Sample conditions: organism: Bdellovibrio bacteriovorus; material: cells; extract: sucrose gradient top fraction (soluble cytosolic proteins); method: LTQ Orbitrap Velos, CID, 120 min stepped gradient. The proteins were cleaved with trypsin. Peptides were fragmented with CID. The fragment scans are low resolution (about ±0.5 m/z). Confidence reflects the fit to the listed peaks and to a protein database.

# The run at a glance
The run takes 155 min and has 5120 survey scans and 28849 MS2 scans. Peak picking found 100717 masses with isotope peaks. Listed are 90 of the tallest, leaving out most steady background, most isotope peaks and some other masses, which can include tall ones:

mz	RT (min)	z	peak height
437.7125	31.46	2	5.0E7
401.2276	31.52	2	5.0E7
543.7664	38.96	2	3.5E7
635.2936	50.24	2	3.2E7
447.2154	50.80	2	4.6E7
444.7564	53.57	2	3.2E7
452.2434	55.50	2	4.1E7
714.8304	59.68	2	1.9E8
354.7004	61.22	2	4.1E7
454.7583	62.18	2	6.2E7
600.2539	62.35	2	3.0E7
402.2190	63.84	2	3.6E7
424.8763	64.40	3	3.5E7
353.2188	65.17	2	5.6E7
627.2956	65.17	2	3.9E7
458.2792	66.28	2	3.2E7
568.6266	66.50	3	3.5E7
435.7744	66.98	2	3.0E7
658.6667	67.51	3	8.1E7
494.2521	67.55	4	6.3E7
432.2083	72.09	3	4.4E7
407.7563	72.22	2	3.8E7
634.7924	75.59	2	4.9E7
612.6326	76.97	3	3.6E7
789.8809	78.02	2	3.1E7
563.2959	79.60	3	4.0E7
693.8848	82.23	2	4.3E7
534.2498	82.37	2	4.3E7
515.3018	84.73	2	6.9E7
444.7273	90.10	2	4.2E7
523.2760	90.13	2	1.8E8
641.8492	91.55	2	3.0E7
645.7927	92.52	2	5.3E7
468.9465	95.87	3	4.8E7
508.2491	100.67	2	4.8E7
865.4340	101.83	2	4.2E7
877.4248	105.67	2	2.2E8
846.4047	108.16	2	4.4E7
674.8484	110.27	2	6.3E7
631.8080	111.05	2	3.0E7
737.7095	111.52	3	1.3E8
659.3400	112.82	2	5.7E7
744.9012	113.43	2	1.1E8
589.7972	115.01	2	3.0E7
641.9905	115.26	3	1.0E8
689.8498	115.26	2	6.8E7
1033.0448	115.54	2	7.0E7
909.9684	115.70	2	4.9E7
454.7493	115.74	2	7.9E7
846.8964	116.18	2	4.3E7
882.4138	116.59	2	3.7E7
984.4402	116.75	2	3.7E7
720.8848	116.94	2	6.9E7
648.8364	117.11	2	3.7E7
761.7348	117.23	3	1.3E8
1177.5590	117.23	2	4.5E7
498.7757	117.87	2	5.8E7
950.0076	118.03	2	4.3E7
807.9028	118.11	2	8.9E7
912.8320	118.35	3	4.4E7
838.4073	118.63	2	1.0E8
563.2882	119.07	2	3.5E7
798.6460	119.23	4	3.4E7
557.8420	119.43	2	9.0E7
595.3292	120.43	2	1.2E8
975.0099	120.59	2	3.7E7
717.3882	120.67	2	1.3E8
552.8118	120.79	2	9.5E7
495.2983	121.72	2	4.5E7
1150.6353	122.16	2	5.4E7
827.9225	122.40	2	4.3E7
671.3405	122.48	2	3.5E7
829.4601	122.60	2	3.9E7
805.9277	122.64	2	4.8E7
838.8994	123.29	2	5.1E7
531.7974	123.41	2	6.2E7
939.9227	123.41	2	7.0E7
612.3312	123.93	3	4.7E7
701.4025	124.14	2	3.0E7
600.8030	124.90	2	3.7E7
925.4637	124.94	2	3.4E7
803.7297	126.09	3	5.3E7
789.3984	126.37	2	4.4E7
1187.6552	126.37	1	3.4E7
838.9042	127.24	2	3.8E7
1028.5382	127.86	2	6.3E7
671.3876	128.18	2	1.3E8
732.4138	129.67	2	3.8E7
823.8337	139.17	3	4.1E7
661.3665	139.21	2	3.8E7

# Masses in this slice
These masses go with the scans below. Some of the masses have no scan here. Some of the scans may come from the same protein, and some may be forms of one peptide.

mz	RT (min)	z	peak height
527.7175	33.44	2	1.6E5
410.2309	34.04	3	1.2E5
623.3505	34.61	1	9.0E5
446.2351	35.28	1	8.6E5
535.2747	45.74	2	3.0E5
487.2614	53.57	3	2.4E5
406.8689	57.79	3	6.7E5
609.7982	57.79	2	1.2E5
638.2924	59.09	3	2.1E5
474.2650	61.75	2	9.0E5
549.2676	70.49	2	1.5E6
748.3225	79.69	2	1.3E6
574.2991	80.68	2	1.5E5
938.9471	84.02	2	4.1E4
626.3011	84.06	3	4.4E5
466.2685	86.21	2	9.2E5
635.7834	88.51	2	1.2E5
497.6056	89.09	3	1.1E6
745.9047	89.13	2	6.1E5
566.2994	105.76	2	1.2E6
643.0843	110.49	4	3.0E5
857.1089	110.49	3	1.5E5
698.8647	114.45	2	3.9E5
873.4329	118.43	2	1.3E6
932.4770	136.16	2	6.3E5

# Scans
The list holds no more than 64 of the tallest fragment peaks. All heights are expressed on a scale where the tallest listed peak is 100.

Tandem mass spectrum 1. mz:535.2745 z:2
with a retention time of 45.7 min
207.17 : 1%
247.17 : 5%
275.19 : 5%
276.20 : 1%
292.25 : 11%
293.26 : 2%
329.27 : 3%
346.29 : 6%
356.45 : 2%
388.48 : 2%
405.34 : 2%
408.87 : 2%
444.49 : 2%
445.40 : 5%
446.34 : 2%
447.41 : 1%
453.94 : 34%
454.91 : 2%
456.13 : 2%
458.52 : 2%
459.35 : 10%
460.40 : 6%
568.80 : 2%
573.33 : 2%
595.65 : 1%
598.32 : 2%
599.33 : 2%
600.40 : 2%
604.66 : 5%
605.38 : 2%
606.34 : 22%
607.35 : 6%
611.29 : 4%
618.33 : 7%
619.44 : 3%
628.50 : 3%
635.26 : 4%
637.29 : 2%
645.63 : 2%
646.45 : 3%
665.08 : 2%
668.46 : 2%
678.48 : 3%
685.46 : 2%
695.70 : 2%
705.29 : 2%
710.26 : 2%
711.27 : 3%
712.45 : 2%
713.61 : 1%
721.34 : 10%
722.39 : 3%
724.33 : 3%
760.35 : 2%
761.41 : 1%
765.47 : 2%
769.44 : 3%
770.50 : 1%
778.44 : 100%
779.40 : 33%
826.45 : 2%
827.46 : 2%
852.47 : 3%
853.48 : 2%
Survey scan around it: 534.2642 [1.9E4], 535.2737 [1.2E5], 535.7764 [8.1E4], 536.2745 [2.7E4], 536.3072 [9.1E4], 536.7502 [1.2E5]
Peptide matches:
#1 YKGDFINGR (confidence 99%)
From: Succinylglutamic semialdehyde dehydrogenase (astD, Q6MRF6)
Labelled peaks:
| m/z | ion |
|---|---|
| 275.19 | b(2)-17 |
| 292.25 | b(2) |
| 329.27 | y(3)-17 |
| 346.29 | y(3) |
| 453.94 | y(8)^2 |
| 459.35 | y(4) |
| 606.34 | y(5) |
| 607.35 | y(5) 13C |
| 611.29 | b(5) |
| 721.34 | y(6) |
| 722.39 | y(6) 13C |
| 724.33 | b(6) |
| 778.44 | y(7) |
| 779.40 | y(7) 13C |

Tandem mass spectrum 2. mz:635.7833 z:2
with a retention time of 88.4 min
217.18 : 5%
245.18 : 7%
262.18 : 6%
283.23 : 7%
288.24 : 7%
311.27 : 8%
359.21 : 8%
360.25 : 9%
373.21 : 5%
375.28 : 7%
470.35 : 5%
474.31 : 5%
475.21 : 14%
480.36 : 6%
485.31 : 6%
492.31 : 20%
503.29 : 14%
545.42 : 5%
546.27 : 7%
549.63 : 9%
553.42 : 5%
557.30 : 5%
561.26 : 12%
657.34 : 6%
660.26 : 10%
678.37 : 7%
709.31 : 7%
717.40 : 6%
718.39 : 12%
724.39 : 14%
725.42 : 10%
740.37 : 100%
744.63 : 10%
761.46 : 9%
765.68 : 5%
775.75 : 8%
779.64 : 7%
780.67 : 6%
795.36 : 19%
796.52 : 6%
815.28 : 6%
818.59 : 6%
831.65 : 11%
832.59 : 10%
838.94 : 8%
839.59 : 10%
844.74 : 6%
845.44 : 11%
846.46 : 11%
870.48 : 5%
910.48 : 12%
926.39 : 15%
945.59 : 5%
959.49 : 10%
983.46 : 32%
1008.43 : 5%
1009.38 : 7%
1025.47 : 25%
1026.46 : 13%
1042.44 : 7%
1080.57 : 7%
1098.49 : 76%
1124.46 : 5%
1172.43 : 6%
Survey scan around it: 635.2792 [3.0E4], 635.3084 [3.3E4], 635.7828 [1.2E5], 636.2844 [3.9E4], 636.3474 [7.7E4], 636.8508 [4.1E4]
Peptide matches:
#1 TADGWFTTEDK (confidence 99%)
From: MenE O-succinylbenzoate-CoA ligase (menE, Q6MQC6)
Labelled peaks:
| m/z | ion |
|---|---|
| 245.18 | y(2)-17 |
| 262.18 | y(2) |
| 373.21 | y(3)-18 |
| 474.31 | y(4)-18 |
| 475.21 | y(4)-17 |
| 492.31 | y(4) |
| 549.63 | y(9)^2 |
| 660.26 | b(6)-18 |
| 678.37 | b(6) |
| 740.37 | y(6) |
| 926.39 | y(7) |
| 983.46 | y(8) |
| 1009.38 | b(9) |
| 1080.57 | y(9)-18 |
| 1098.49 | y(9) |
| 1124.46 | b(10) |

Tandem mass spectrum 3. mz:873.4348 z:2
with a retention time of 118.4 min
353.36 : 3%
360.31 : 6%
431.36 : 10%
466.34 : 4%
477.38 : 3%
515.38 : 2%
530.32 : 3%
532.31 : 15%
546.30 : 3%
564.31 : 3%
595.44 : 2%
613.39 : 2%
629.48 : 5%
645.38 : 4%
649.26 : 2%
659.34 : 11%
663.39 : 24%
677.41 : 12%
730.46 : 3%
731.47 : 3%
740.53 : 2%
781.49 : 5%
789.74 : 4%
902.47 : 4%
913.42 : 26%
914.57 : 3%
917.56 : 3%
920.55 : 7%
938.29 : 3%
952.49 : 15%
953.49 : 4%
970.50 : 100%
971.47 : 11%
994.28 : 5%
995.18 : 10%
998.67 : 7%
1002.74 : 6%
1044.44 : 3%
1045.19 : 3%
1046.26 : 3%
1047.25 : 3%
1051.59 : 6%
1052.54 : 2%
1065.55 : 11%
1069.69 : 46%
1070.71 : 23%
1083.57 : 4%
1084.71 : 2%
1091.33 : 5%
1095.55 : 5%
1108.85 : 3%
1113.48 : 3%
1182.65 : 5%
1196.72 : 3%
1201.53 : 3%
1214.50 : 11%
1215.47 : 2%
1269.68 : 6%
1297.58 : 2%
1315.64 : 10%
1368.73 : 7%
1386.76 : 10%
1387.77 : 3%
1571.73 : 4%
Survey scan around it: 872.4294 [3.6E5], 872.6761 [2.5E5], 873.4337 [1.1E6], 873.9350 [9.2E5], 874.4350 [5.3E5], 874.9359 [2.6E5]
Peptide matches:
#1 AIYESLVGSYMTAGQR (confidence 99%)
From: Succinylglutamic semialdehyde dehydrogenase (astD, Q6MRF6)
Labelled peaks:
| m/z | ion |
|---|---|
| 360.31 | y(3) |
| 431.36 | y(4) |
| 477.38 | b(4) |
| 515.38 | y(5)-17 |
| 532.31 | y(5) |
| 546.30 | b(5)-18 |
| 564.31 | b(5) |
| 645.38 | y(6)-18 |
| 659.34 | b(6)-18 |
| 663.39 | y(6) |
| 677.41 | b(6) |
| 781.49 | y(14)^2 |
| 902.47 | b(9)-18 |
| 913.42 | y(8) |
| 914.57 | y(8) 13C |
| 920.55 | b(9) |
| 952.49 | y(9)-18 |
| 970.50 | y(9) |
| 971.47 | y(9) 13C |
| 1051.59 | y(10)-18 |
| 1065.55 | b(10)-18 |
| 1069.69 | y(10) |
| 1070.71 | y(10) 13C |
| 1083.57 | b(10) |
| 1084.71 | b(10) 13C |
| 1182.65 | y(11) |
| 1196.72 | b(11)-18 |
| 1214.50 | b(11) |
| 1215.47 | b(11) 13C |
| 1269.68 | y(12) |
| 1297.58 | b(12)-18 |
| 1315.64 | b(12) |
| 1368.73 | b(13)-18 |
| 1386.76 | b(13) |
| 1387.77 | b(13) 13C |
| 1571.73 | b(15) |

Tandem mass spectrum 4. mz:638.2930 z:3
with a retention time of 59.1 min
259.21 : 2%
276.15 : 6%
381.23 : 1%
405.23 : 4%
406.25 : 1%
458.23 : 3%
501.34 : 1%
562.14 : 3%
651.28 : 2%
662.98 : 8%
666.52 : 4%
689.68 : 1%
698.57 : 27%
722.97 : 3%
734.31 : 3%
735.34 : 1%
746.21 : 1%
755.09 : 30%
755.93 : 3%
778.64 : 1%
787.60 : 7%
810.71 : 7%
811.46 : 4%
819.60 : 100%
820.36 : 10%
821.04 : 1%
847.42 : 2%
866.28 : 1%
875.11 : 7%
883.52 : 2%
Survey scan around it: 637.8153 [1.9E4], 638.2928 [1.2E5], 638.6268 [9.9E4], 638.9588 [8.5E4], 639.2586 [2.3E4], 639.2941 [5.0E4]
Peptide matches:
#1 FQEIANRENC(+57.02)ESLM(+15.99)R (confidence 99%)
From: Succinylglutamic semialdehyde dehydrogenase (astD, Q6MRF6)
Labelled peaks:
| m/z | ion |
|---|---|
| 259.21 | b(2)-17 |
| 276.15 | b(2) |
| 405.23 | b(3) |
| 406.25 | b(3) 13C |
| 662.98 | y(10)^2 |
| 698.57 | y(11)^2 |
| 755.09 | y(12)^2 |
| 787.60 | b(13)-18^2 |
| 819.60 | y(13)^2 |
| 883.52 | y(14)^2 |

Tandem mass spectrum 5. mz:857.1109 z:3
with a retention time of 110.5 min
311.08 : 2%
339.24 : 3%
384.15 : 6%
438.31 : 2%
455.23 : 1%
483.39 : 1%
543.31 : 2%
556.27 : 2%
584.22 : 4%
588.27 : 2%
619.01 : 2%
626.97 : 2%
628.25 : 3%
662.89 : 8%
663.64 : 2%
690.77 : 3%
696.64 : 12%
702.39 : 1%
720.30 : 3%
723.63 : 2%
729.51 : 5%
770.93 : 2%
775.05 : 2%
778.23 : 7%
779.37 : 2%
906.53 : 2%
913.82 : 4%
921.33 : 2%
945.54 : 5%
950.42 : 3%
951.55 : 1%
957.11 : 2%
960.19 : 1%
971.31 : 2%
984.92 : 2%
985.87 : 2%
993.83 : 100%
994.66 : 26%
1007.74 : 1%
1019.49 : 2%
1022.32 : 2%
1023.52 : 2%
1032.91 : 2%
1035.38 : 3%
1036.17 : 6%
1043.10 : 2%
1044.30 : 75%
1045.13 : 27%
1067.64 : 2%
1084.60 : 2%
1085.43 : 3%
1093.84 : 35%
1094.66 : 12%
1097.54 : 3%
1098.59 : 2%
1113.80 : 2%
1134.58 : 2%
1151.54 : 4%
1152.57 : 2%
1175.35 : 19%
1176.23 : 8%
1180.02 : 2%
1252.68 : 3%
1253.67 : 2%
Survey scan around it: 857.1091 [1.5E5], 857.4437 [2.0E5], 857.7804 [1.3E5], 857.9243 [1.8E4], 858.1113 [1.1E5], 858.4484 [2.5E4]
Peptide matches:
#1 GYYVTPSIHLVNKFDPNSVYQK (confidence 90%)
From: Succinylglutamic semialdehyde dehydrogenase (astD, Q6MRF6)
Labelled peaks:
| m/z | ion |
|---|---|
| 384.15 | b(3) |
| 438.31 | y(3) |
| 556.27 | a(5) |
| 584.22 | b(5) |
| 696.64 | y(18)^3 |
| 729.51 | y(19)^3 |
| 950.42 | y(8) |
| 951.55 | y(8) 13C |
| 993.83 | y(17)^2 |
| 1044.30 | y(18)^2 |
| 1084.60 | y(19)-18^2 |
| 1093.84 | y(19)^2 |
| 1097.54 | y(9) |
| 1175.35 | y(20)^2 |

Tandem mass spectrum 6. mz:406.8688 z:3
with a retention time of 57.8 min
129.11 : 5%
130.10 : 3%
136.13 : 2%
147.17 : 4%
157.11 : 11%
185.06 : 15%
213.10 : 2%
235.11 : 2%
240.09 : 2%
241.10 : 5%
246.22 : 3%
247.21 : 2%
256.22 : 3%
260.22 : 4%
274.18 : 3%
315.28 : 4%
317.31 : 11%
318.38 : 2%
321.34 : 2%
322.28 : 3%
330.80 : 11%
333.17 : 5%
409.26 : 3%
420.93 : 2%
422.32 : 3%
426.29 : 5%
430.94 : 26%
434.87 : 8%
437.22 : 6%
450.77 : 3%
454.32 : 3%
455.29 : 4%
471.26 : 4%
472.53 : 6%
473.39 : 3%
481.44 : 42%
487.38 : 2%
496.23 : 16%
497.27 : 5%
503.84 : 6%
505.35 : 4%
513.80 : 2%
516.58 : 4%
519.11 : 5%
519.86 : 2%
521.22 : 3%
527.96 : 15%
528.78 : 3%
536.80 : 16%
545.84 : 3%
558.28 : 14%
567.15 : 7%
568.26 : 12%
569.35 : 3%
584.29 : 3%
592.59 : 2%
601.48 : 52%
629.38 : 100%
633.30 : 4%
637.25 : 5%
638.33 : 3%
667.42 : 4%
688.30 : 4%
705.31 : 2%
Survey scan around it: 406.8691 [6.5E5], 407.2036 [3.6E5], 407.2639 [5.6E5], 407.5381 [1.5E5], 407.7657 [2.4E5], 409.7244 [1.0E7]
Peptide matches:
#1 QETLNHYWK (confidence 99%)
From: Succinylglutamic semialdehyde dehydrogenase (astD, Q6MRF6)
Labelled peaks:
| m/z | ion |
|---|---|
| 136.13 | imm. Y |
| 147.17 | y(1) |
| 317.31 | y(4)^2 |
| 333.17 | y(2) |
| 430.94 | y(6)^2 |
| 481.44 | y(7)^2 |
| 496.23 | y(3) |
| 497.27 | y(3) 13C |
| 527.96 | b(8)-18^2 |
| 536.80 | b(8)^2 or y(8)-18^2 |
| 568.26 | b(5)-18 |
| 569.35 | b(5)-18 13C |
| 633.30 | y(4) |

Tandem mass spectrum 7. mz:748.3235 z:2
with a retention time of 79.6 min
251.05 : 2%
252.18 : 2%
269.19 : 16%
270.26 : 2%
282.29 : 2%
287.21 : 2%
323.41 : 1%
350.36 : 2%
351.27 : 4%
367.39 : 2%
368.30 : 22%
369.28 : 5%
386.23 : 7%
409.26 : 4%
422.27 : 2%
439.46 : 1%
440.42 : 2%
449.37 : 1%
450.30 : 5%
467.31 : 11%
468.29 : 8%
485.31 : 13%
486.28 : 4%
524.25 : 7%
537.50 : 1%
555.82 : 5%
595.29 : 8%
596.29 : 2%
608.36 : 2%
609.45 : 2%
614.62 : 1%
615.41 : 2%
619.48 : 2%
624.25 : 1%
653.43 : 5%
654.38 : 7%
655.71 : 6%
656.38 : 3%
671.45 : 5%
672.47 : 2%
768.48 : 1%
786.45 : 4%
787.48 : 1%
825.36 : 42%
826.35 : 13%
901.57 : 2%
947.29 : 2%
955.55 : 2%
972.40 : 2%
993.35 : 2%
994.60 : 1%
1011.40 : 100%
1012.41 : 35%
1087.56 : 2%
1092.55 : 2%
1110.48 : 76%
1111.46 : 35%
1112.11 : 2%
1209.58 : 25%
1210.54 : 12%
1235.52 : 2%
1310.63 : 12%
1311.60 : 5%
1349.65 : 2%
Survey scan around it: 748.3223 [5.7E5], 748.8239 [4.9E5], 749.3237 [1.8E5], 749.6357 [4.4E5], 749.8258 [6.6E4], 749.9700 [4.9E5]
Peptide matches:
#1 NATVVWDDADM(+15.99)DK (confidence 99%)
From: Succinylglutamic semialdehyde dehydrogenase (astD, Q6MRF6)
Labelled peaks:
| m/z | ion |
|---|---|
| 269.19 | b(3)-18 |
| 287.21 | b(3) |
| 368.30 | b(4)-18 |
| 386.23 | b(4) |
| 409.26 | y(3) |
| 467.31 | b(5)-18 |
| 485.31 | b(5) |
| 486.28 | b(5) 13C |
| 524.25 | y(4) |
| 555.82 | y(9)^2 |
| 595.29 | y(5) |
| 596.29 | y(5) 13C |
| 653.43 | b(6)-18 |
| 654.38 | b(6)-17 |
| 671.45 | b(6) |
| 672.47 | b(6) 13C |
| 786.45 | b(7) |
| 787.48 | b(7) 13C |
| 825.36 | y(7) |
| 826.35 | y(7) 13C |
| 901.57 | b(8) |
| 955.55 | b(9)-17 |
| 972.40 | b(9) |
| 993.35 | y(8)-18 |
| 1011.40 | y(8) |
| 1012.41 | y(8) 13C |
| 1087.56 | b(10) |
| 1110.48 | y(9) |
| 1111.46 | y(9) 13C |
| 1209.58 | y(10) |
| 1210.54 | y(10) 13C |
| 1310.63 | y(11) |
| 1311.60 | y(11) 13C |

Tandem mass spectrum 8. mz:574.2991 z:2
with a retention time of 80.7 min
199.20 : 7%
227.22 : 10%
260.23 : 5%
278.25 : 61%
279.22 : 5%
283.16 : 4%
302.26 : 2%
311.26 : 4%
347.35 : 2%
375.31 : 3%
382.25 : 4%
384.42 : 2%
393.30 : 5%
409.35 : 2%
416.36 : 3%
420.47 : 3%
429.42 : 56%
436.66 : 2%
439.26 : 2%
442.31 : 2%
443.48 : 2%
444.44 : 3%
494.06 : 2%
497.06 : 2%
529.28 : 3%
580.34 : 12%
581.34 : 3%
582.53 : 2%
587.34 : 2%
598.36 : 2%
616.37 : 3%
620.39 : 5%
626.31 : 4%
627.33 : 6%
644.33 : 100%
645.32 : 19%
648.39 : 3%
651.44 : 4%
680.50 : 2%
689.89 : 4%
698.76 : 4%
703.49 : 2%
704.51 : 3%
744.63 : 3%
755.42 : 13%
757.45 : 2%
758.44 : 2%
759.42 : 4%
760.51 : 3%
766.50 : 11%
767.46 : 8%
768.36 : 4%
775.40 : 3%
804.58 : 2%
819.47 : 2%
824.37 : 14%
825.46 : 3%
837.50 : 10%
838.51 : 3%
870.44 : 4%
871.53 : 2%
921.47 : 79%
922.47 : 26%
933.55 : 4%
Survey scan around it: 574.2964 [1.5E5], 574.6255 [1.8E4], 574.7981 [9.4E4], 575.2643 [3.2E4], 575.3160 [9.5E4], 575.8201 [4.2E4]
Peptide matches:
#1 ILPGM(+15.99)NLDMK (confidence 99%)
From: Succinylglutamic semialdehyde dehydrogenase (astD, Q6MRF6)
Labelled peaks:
| m/z | ion |
|---|---|
| 199.20 | a(2) |
| 227.22 | b(2) |
| 260.23 | y(2)-18 |
| 278.25 | y(2) |
| 393.30 | y(3) |
| 620.39 | y(5) |
| 755.42 | b(7) |
| 824.37 | y(7) |
| 825.46 | y(7) 13C |
| 870.44 | b(8) |
| 871.53 | b(8) 13C |
| 921.47 | y(8) |
| 922.47 | y(8) 13C |

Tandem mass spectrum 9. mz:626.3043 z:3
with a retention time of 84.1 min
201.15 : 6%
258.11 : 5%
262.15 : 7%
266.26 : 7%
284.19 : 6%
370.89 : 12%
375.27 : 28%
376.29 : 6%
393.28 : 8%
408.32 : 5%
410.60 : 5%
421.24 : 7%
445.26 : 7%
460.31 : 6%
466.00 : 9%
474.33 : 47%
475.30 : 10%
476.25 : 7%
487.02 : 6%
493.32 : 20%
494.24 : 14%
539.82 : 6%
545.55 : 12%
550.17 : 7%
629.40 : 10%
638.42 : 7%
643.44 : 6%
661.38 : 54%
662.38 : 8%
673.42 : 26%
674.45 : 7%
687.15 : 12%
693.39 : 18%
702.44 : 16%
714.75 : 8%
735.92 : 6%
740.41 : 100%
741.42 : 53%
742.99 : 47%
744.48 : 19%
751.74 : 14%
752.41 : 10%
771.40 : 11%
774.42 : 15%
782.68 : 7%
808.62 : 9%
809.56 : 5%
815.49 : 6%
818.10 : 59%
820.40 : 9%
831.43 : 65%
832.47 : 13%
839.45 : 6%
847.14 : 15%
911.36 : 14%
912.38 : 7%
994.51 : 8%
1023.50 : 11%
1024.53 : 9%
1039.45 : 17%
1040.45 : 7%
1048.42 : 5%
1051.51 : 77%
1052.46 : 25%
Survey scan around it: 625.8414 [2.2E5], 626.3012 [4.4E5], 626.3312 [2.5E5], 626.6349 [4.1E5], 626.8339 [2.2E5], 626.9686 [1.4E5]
Peptide matches:
#1 ELFDSHAEQM(+15.99)AQVISR (confidence 99%)
From: Succinylglutamic semialdehyde dehydrogenase (astD, Q6MRF6)
Labelled peaks:
| m/z | ion |
|---|---|
| 262.15 | y(2) |
| 375.27 | y(3) |
| 376.29 | y(3) 13C |
| 474.33 | y(4) |
| 475.30 | y(4) 13C |
| 629.40 | b(11)-18^2 |
| 638.42 | b(11)^2 |
| 643.44 | y(11)^2 |
| 673.42 | y(6) |
| 674.45 | y(6) 13C |
| 687.15 | y(12)^2 |
| 693.39 | b(12)-18^2 |
| 702.44 | b(12)^2 |
| 742.99 | b(13)-18^2 |
| 744.48 | y(13)^2 |
| 751.74 | b(13)^2 |
| 808.62 | b(14)^2 |
| 818.10 | y(14)^2 |
| 820.40 | y(7) |
| 911.36 | b(8)-18 |
| 912.38 | b(8)-18 13C |
| 1039.45 | b(9)-18 |

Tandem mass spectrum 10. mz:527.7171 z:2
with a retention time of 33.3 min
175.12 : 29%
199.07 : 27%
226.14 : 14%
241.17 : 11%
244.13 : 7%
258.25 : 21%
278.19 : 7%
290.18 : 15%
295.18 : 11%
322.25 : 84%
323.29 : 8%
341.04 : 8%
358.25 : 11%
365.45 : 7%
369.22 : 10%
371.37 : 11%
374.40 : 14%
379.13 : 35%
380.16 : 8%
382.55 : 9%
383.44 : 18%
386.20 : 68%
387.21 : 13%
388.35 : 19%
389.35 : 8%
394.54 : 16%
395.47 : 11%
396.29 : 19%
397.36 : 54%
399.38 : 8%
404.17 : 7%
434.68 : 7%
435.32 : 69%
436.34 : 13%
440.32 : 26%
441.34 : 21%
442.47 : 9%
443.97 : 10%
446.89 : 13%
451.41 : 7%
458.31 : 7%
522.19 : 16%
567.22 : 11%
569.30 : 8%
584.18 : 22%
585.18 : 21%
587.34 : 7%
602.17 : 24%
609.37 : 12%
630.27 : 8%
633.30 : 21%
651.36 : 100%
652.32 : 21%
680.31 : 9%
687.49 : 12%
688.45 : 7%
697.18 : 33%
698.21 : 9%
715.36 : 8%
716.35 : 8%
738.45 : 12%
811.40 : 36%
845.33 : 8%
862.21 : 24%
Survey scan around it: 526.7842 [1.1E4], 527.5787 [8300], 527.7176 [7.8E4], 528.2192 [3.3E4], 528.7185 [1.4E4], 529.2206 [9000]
Peptide matches:
#1 ENC(+57.02)ESLM(+15.99)R (confidence 99%)
From: Succinylglutamic semialdehyde dehydrogenase (astD, Q6MRF6)
Labelled peaks:
| m/z | ion |
|---|---|
| 175.12 | y(1) |
| 226.14 | b(2)-18 |
| 244.13 | b(2) |
| 322.25 | y(2) |
| 386.20 | b(3)-18 |
| 397.36 | y(6)-18^2 |
| 404.17 | b(3) |
| 435.32 | y(3) |
| 436.34 | y(3) 13C |
| 522.19 | y(4) |
| 602.17 | b(5)-18 |
| 633.30 | y(5)-18 |
| 651.36 | y(5) |
| 652.32 | y(5) 13C |
| 715.36 | b(6)-18 |
| 716.35 | b(6)-17 |
| 811.40 | y(6) |

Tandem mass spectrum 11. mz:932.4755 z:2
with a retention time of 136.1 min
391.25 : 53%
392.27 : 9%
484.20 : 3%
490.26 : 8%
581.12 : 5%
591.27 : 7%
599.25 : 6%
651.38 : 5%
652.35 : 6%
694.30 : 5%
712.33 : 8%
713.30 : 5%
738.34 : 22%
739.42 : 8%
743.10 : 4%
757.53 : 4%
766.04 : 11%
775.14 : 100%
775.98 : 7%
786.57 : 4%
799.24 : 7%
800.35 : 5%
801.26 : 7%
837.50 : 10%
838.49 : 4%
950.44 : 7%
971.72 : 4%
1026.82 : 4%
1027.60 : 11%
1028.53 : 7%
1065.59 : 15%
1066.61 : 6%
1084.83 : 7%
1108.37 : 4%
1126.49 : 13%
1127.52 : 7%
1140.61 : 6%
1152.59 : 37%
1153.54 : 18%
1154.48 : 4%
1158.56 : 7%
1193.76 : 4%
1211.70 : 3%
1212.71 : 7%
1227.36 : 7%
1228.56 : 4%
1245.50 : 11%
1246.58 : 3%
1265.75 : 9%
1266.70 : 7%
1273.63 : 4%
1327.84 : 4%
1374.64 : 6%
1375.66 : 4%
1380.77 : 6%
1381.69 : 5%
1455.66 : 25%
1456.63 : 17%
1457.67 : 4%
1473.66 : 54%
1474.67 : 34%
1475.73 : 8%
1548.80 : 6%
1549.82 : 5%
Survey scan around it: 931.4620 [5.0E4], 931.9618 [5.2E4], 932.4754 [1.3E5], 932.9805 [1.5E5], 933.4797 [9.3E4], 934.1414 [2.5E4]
Peptide matches:
#1 DISPADLSDLVM(+15.99)TVPFK (confidence 99%)
From: Succinylglutamic semialdehyde dehydrogenase (astD, Q6MRF6)
Labelled peaks:
| m/z | ion |
|---|---|
| 391.25 | y(3) |
| 392.27 | y(3) 13C |
| 484.20 | b(5) |
| 490.26 | y(4) |
| 591.27 | y(5) |
| 599.25 | b(6) |
| 694.30 | b(7)-18 |
| 712.33 | b(7) |
| 713.30 | b(7) 13C |
| 738.34 | y(6) |
| 739.42 | y(6) 13C |
| 766.04 | y(14)-18^2 |
| 775.14 | y(14)^2 |
| 799.24 | b(8) |
| 837.50 | y(7) |
| 838.49 | y(7) 13C |
| 950.44 | y(8) |
| 1027.60 | b(10) |
| 1028.53 | b(10) 13C |
| 1065.59 | y(9) |
| 1066.61 | y(9) 13C |
| 1126.49 | b(11) |
| 1127.52 | b(11) 13C |
| 1152.59 | y(10) |
| 1153.54 | y(10) 13C |
| 1245.50 | a(12) |
| 1265.75 | y(11) |
| 1266.70 | y(11) 13C |
| 1273.63 | b(12) |
| 1374.64 | b(13) |
| 1375.66 | b(13) 13C |
| 1380.77 | y(12) |
| 1381.69 | y(12) 13C |
| 1455.66 | b(14)-18 |
| 1456.63 | b(14)-18 13C |
| 1473.66 | b(14) |
| 1474.67 | b(14) 13C |
| 1548.80 | y(14) |
| 1549.82 | y(14) 13C |

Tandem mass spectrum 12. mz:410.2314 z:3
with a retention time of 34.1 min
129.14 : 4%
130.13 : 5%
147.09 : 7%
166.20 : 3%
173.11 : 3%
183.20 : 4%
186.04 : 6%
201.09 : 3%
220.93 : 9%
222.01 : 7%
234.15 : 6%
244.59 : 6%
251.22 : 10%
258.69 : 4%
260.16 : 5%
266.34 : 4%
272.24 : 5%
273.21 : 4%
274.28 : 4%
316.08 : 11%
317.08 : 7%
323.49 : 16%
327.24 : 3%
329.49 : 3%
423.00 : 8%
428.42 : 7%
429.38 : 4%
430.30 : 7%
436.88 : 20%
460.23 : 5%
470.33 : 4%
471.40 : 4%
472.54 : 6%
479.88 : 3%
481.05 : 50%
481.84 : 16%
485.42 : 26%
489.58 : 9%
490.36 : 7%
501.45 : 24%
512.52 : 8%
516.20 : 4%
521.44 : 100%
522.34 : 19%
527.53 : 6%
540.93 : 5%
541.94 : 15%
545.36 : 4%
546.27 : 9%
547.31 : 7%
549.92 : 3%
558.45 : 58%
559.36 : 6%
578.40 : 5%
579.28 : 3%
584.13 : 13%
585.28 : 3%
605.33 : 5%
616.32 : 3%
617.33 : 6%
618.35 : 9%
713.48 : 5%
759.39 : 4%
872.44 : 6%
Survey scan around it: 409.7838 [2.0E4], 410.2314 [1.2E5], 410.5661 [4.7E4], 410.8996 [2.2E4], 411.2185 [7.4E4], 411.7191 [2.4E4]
Peptide matches:
#1 IHQHENIPLK (confidence 99%)
From: Magnesium and cobalt transport protein (corA, Q6MP36)
Labelled peaks:
| m/z | ion |
|---|---|
| 147.09 | y(1) |
| 251.22 | b(2) |
| 260.16 | y(2) |
| 323.49 | b(5)^2 |
| 436.88 | b(7)^2 |
| 470.33 | y(4) |
| 481.05 | y(8)-18^2 |
| 485.42 | b(8)^2 |
| 489.58 | y(8)^2 |
| 516.20 | b(4) |
| 541.94 | b(9)^2 |
| 558.45 | y(9)^2 |
| 584.13 | y(5) |
| 585.28 | y(5) 13C |
| 713.48 | y(6) |
| 759.39 | b(6) |
| 872.44 | b(7) |

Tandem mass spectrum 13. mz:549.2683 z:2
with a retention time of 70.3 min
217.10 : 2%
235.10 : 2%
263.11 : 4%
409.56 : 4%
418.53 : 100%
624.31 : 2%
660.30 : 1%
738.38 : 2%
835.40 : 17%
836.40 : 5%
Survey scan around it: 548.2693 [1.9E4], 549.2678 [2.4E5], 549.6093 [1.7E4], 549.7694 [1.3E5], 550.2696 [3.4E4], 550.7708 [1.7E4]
Peptide matches:
#1 FDPNSVYQK (confidence 99%)
From: Succinylglutamic semialdehyde dehydrogenase (astD, Q6MRF6)
Labelled peaks:
| m/z | ion |
|---|---|
| 235.10 | a(2) |
| 263.11 | b(2) |
| 418.53 | y(7)^2 |
| 624.31 | y(5) |
| 660.30 | b(6) |
| 738.38 | y(6) |
| 835.40 | y(7) |
| 836.40 | y(7) 13C |

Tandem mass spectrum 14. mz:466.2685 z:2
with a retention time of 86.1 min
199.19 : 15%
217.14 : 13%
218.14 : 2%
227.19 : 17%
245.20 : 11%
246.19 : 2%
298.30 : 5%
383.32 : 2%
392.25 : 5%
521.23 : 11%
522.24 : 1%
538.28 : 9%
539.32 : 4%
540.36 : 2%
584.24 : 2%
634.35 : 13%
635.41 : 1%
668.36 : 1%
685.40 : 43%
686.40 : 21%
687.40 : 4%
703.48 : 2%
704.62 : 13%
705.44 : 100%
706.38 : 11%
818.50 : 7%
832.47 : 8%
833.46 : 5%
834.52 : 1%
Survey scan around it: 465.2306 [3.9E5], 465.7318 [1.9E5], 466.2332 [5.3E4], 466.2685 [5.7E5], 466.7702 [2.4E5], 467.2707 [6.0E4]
Peptide matches:
#1 ILALEMGGK (confidence 99%)
From: Succinylglutamic semialdehyde dehydrogenase (astD, Q6MRF6)
Labelled peaks:
| m/z | ion |
|---|---|
| 199.19 | a(2) |
| 227.19 | b(2) |
| 298.30 | b(3) |
| 383.32 | a(4) |
| 392.25 | y(4) |
| 521.23 | y(5) |
| 540.36 | b(5) |
| 634.35 | y(6) |
| 635.41 | y(6) 13C |
| 705.44 | y(7) |
| 706.38 | y(7) 13C |
| 818.50 | y(8) |

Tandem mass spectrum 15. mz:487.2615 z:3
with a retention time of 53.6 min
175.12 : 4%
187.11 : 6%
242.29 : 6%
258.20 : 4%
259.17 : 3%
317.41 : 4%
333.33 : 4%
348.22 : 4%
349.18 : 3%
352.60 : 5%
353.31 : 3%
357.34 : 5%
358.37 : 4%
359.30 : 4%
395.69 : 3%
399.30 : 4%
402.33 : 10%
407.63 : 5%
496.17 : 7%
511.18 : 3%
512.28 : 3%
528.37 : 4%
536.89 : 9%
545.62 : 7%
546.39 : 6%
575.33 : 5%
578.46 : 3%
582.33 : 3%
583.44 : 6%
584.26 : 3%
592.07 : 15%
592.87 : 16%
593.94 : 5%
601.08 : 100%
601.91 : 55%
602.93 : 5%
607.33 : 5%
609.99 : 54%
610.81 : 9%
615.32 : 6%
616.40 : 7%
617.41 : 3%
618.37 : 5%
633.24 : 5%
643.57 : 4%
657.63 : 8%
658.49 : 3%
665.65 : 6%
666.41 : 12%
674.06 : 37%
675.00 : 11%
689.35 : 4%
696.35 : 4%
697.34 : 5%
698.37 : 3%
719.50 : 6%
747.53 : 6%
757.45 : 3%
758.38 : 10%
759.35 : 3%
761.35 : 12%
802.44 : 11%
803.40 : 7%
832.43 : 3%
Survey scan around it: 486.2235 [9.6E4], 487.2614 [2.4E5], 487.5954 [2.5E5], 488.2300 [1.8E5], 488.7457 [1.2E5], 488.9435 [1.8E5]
Peptide matches:
#1 IKQETLNHYWK (confidence 99%)
From: Succinylglutamic semialdehyde dehydrogenase (astD, Q6MRF6)
Labelled peaks:
| m/z | ion |
|---|---|
| 242.29 | b(2) |
| 333.33 | y(2) |
| 536.89 | y(8)-18^2 |
| 601.08 | y(9)-18^2 |
| 609.99 | y(9)^2 |
| 633.24 | y(4) |
| 657.63 | b(10)^2 |
| 674.06 | y(10)^2 |
| 747.53 | y(5) |

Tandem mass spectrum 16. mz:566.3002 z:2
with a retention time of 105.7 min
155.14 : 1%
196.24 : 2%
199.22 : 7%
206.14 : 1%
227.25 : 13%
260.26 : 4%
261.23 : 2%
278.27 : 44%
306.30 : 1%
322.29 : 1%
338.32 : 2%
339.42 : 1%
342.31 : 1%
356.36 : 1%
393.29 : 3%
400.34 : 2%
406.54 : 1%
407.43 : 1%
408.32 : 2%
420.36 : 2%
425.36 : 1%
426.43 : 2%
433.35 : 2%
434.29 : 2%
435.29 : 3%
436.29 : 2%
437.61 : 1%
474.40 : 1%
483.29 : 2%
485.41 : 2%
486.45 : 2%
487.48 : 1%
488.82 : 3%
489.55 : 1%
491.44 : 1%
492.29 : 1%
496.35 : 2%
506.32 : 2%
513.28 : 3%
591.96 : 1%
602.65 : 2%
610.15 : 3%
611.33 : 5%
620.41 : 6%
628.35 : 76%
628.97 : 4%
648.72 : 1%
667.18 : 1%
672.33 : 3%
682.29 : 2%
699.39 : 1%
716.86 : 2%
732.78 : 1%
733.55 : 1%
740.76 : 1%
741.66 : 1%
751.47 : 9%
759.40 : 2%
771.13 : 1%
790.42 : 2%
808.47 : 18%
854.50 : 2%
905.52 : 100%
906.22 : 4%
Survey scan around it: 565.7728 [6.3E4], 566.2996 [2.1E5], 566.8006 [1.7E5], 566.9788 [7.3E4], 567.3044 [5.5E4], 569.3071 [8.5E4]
Against scan 8, the neutral mass is about 16.00 Da lighter. The peaks in common include that scan's b(2), y(2), y(3) and y(5). Shifted by that mass: scan 8's b(8) to 854.50, y(7) to 808.47, y(8) to 905.52.
Peptide matches:
#1 ILPGMNLDMK (confidence 99%)
From: Succinylglutamic semialdehyde dehydrogenase (astD, Q6MRF6)
Labelled peaks:
| m/z | ion |
|---|---|
| 199.22 | a(2) |
| 227.25 | b(2) |
| 260.26 | y(2)-18 |
| 278.27 | y(2) |
| 393.29 | y(3) |
| 620.41 | y(5) |
| 751.47 | y(6) |
| 808.47 | y(7) |
| 854.50 | b(8) |
| 905.52 | y(8) |

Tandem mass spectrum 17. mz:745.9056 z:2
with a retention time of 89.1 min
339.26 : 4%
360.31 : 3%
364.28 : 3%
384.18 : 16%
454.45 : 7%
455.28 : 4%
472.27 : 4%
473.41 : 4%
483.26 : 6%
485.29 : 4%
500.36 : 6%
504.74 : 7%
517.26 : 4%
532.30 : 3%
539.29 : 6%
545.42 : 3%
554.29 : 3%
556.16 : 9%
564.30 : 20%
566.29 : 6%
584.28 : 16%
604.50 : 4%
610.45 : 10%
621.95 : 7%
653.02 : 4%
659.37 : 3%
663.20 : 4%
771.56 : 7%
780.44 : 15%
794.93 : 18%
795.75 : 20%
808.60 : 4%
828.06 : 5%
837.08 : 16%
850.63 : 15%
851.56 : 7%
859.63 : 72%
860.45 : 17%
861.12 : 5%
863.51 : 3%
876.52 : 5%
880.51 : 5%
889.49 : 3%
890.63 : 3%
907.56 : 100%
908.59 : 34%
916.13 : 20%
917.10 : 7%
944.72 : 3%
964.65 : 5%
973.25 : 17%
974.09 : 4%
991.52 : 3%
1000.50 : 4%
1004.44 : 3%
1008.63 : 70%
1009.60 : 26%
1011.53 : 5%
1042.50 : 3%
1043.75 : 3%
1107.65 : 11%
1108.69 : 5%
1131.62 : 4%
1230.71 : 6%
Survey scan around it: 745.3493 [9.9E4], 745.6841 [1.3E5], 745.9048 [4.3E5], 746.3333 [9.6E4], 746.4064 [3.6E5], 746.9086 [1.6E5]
Peptide matches:
#1 GYYVTPSIHLVNK (confidence 99%)
From: Succinylglutamic semialdehyde dehydrogenase (astD, Q6MRF6)
Labelled peaks:
| m/z | ion |
|---|---|
| 360.31 | y(3) |
| 384.18 | b(3) |
| 473.41 | y(4) |
| 483.26 | b(4) |
| 556.16 | a(5) |
| 566.29 | b(5)-18 |
| 584.28 | b(5) |
| 610.45 | y(5) |
| 863.51 | b(8)-18 |
| 889.49 | y(8)-18 |
| 907.56 | y(8) |
| 908.59 | y(8) 13C |
| 991.52 | y(9)-17 |
| 1000.50 | b(9)-18 |
| 1008.63 | y(9) |
| 1009.60 | y(9) 13C |
| 1107.65 | y(10) |
| 1108.69 | y(10) 13C |
| 1131.62 | b(10) |
| 1230.71 | b(11) |

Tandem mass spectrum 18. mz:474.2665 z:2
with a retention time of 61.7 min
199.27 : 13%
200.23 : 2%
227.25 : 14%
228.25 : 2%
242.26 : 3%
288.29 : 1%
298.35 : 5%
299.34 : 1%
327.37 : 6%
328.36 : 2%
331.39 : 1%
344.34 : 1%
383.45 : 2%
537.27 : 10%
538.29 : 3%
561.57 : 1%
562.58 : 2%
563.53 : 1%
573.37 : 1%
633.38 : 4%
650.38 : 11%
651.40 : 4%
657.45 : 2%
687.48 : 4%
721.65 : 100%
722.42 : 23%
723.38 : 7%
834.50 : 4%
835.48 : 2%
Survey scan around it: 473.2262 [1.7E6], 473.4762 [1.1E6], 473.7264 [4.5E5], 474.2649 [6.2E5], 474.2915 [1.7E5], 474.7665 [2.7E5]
Relative to scan 14, this peptide measures about 16.00 Da heavier. Recurring here: scan 14's b(2) and b(3). Shifted by that mass: scan 14's y(5) to 537.27, y(6) to 650.38, y(7) to 721.65, y(8) to 834.50.
Peptide matches:
#1 ILALEM(+15.99)GGK (confidence 99%)
From: Succinylglutamic semialdehyde dehydrogenase (astD, Q6MRF6)
Labelled peaks:
| m/z | ion |
|---|---|
| 199.27 | a(2) |
| 227.25 | b(2) |
| 298.35 | b(3) |
| 537.27 | y(5) |
| 538.29 | y(5) 13C |
| 633.38 | y(6)-17 |
| 650.38 | y(6) |
| 651.40 | y(6) 13C |
| 687.48 | b(6) |
| 721.65 | y(7) |
| 834.50 | y(8) |
| 835.48 | y(8) 13C |

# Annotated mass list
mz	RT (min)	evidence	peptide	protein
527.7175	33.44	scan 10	ENC(+57.02)ESLM(+15.99)R	astD
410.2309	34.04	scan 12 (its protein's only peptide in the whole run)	IHQHENIPLK	corA (rests on one peptide)
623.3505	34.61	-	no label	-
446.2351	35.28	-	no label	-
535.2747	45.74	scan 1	YKGDFINGR	astD
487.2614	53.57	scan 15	IKQETLNHYWK	astD
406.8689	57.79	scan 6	QETLNHYWK	astD
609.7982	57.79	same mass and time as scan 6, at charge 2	QETLNHYWK	astD
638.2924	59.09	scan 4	FQEIANRENC(+57.02)ESLM(+15.99)R	astD
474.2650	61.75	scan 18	ILALEM(+15.99)GGK	astD
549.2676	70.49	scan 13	FDPNSVYQK	astD
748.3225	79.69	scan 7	NATVVWDDADM(+15.99)DK	astD
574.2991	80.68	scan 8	ILPGM(+15.99)NLDMK	astD
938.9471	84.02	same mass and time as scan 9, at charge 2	ELFDSHAEQM(+15.99)AQVISR	astD
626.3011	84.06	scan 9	ELFDSHAEQM(+15.99)AQVISR	astD
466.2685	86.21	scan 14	ILALEMGGK	astD
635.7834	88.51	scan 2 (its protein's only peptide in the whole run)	TADGWFTTEDK	menE (rests on one peptide)
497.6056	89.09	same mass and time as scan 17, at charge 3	GYYVTPSIHLVNK	astD
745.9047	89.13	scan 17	GYYVTPSIHLVNK	astD
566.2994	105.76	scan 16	ILPGMNLDMK	astD
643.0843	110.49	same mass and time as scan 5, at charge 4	GYYVTPSIHLVNKFDPNSVYQK	astD
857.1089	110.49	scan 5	GYYVTPSIHLVNKFDPNSVYQK	astD
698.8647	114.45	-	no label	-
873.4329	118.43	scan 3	AIYESLVGSYMTAGQR	astD
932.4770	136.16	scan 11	DISPADLSDLVM(+15.99)TVPFK	astD

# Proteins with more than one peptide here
- Scans 1, 3, 4, 5, 6, 7, 8, 9, 10, 11, 13, 14, 15, 16, 17 and 18: 14 peptides of Succinylglutamic semialdehyde dehydrogenase (astD, Q6MRF6). These scans cover residues 10-18, 31-47, 82-97, 242-290, 344-358, 368-389 and 496-505 of its 505 residues.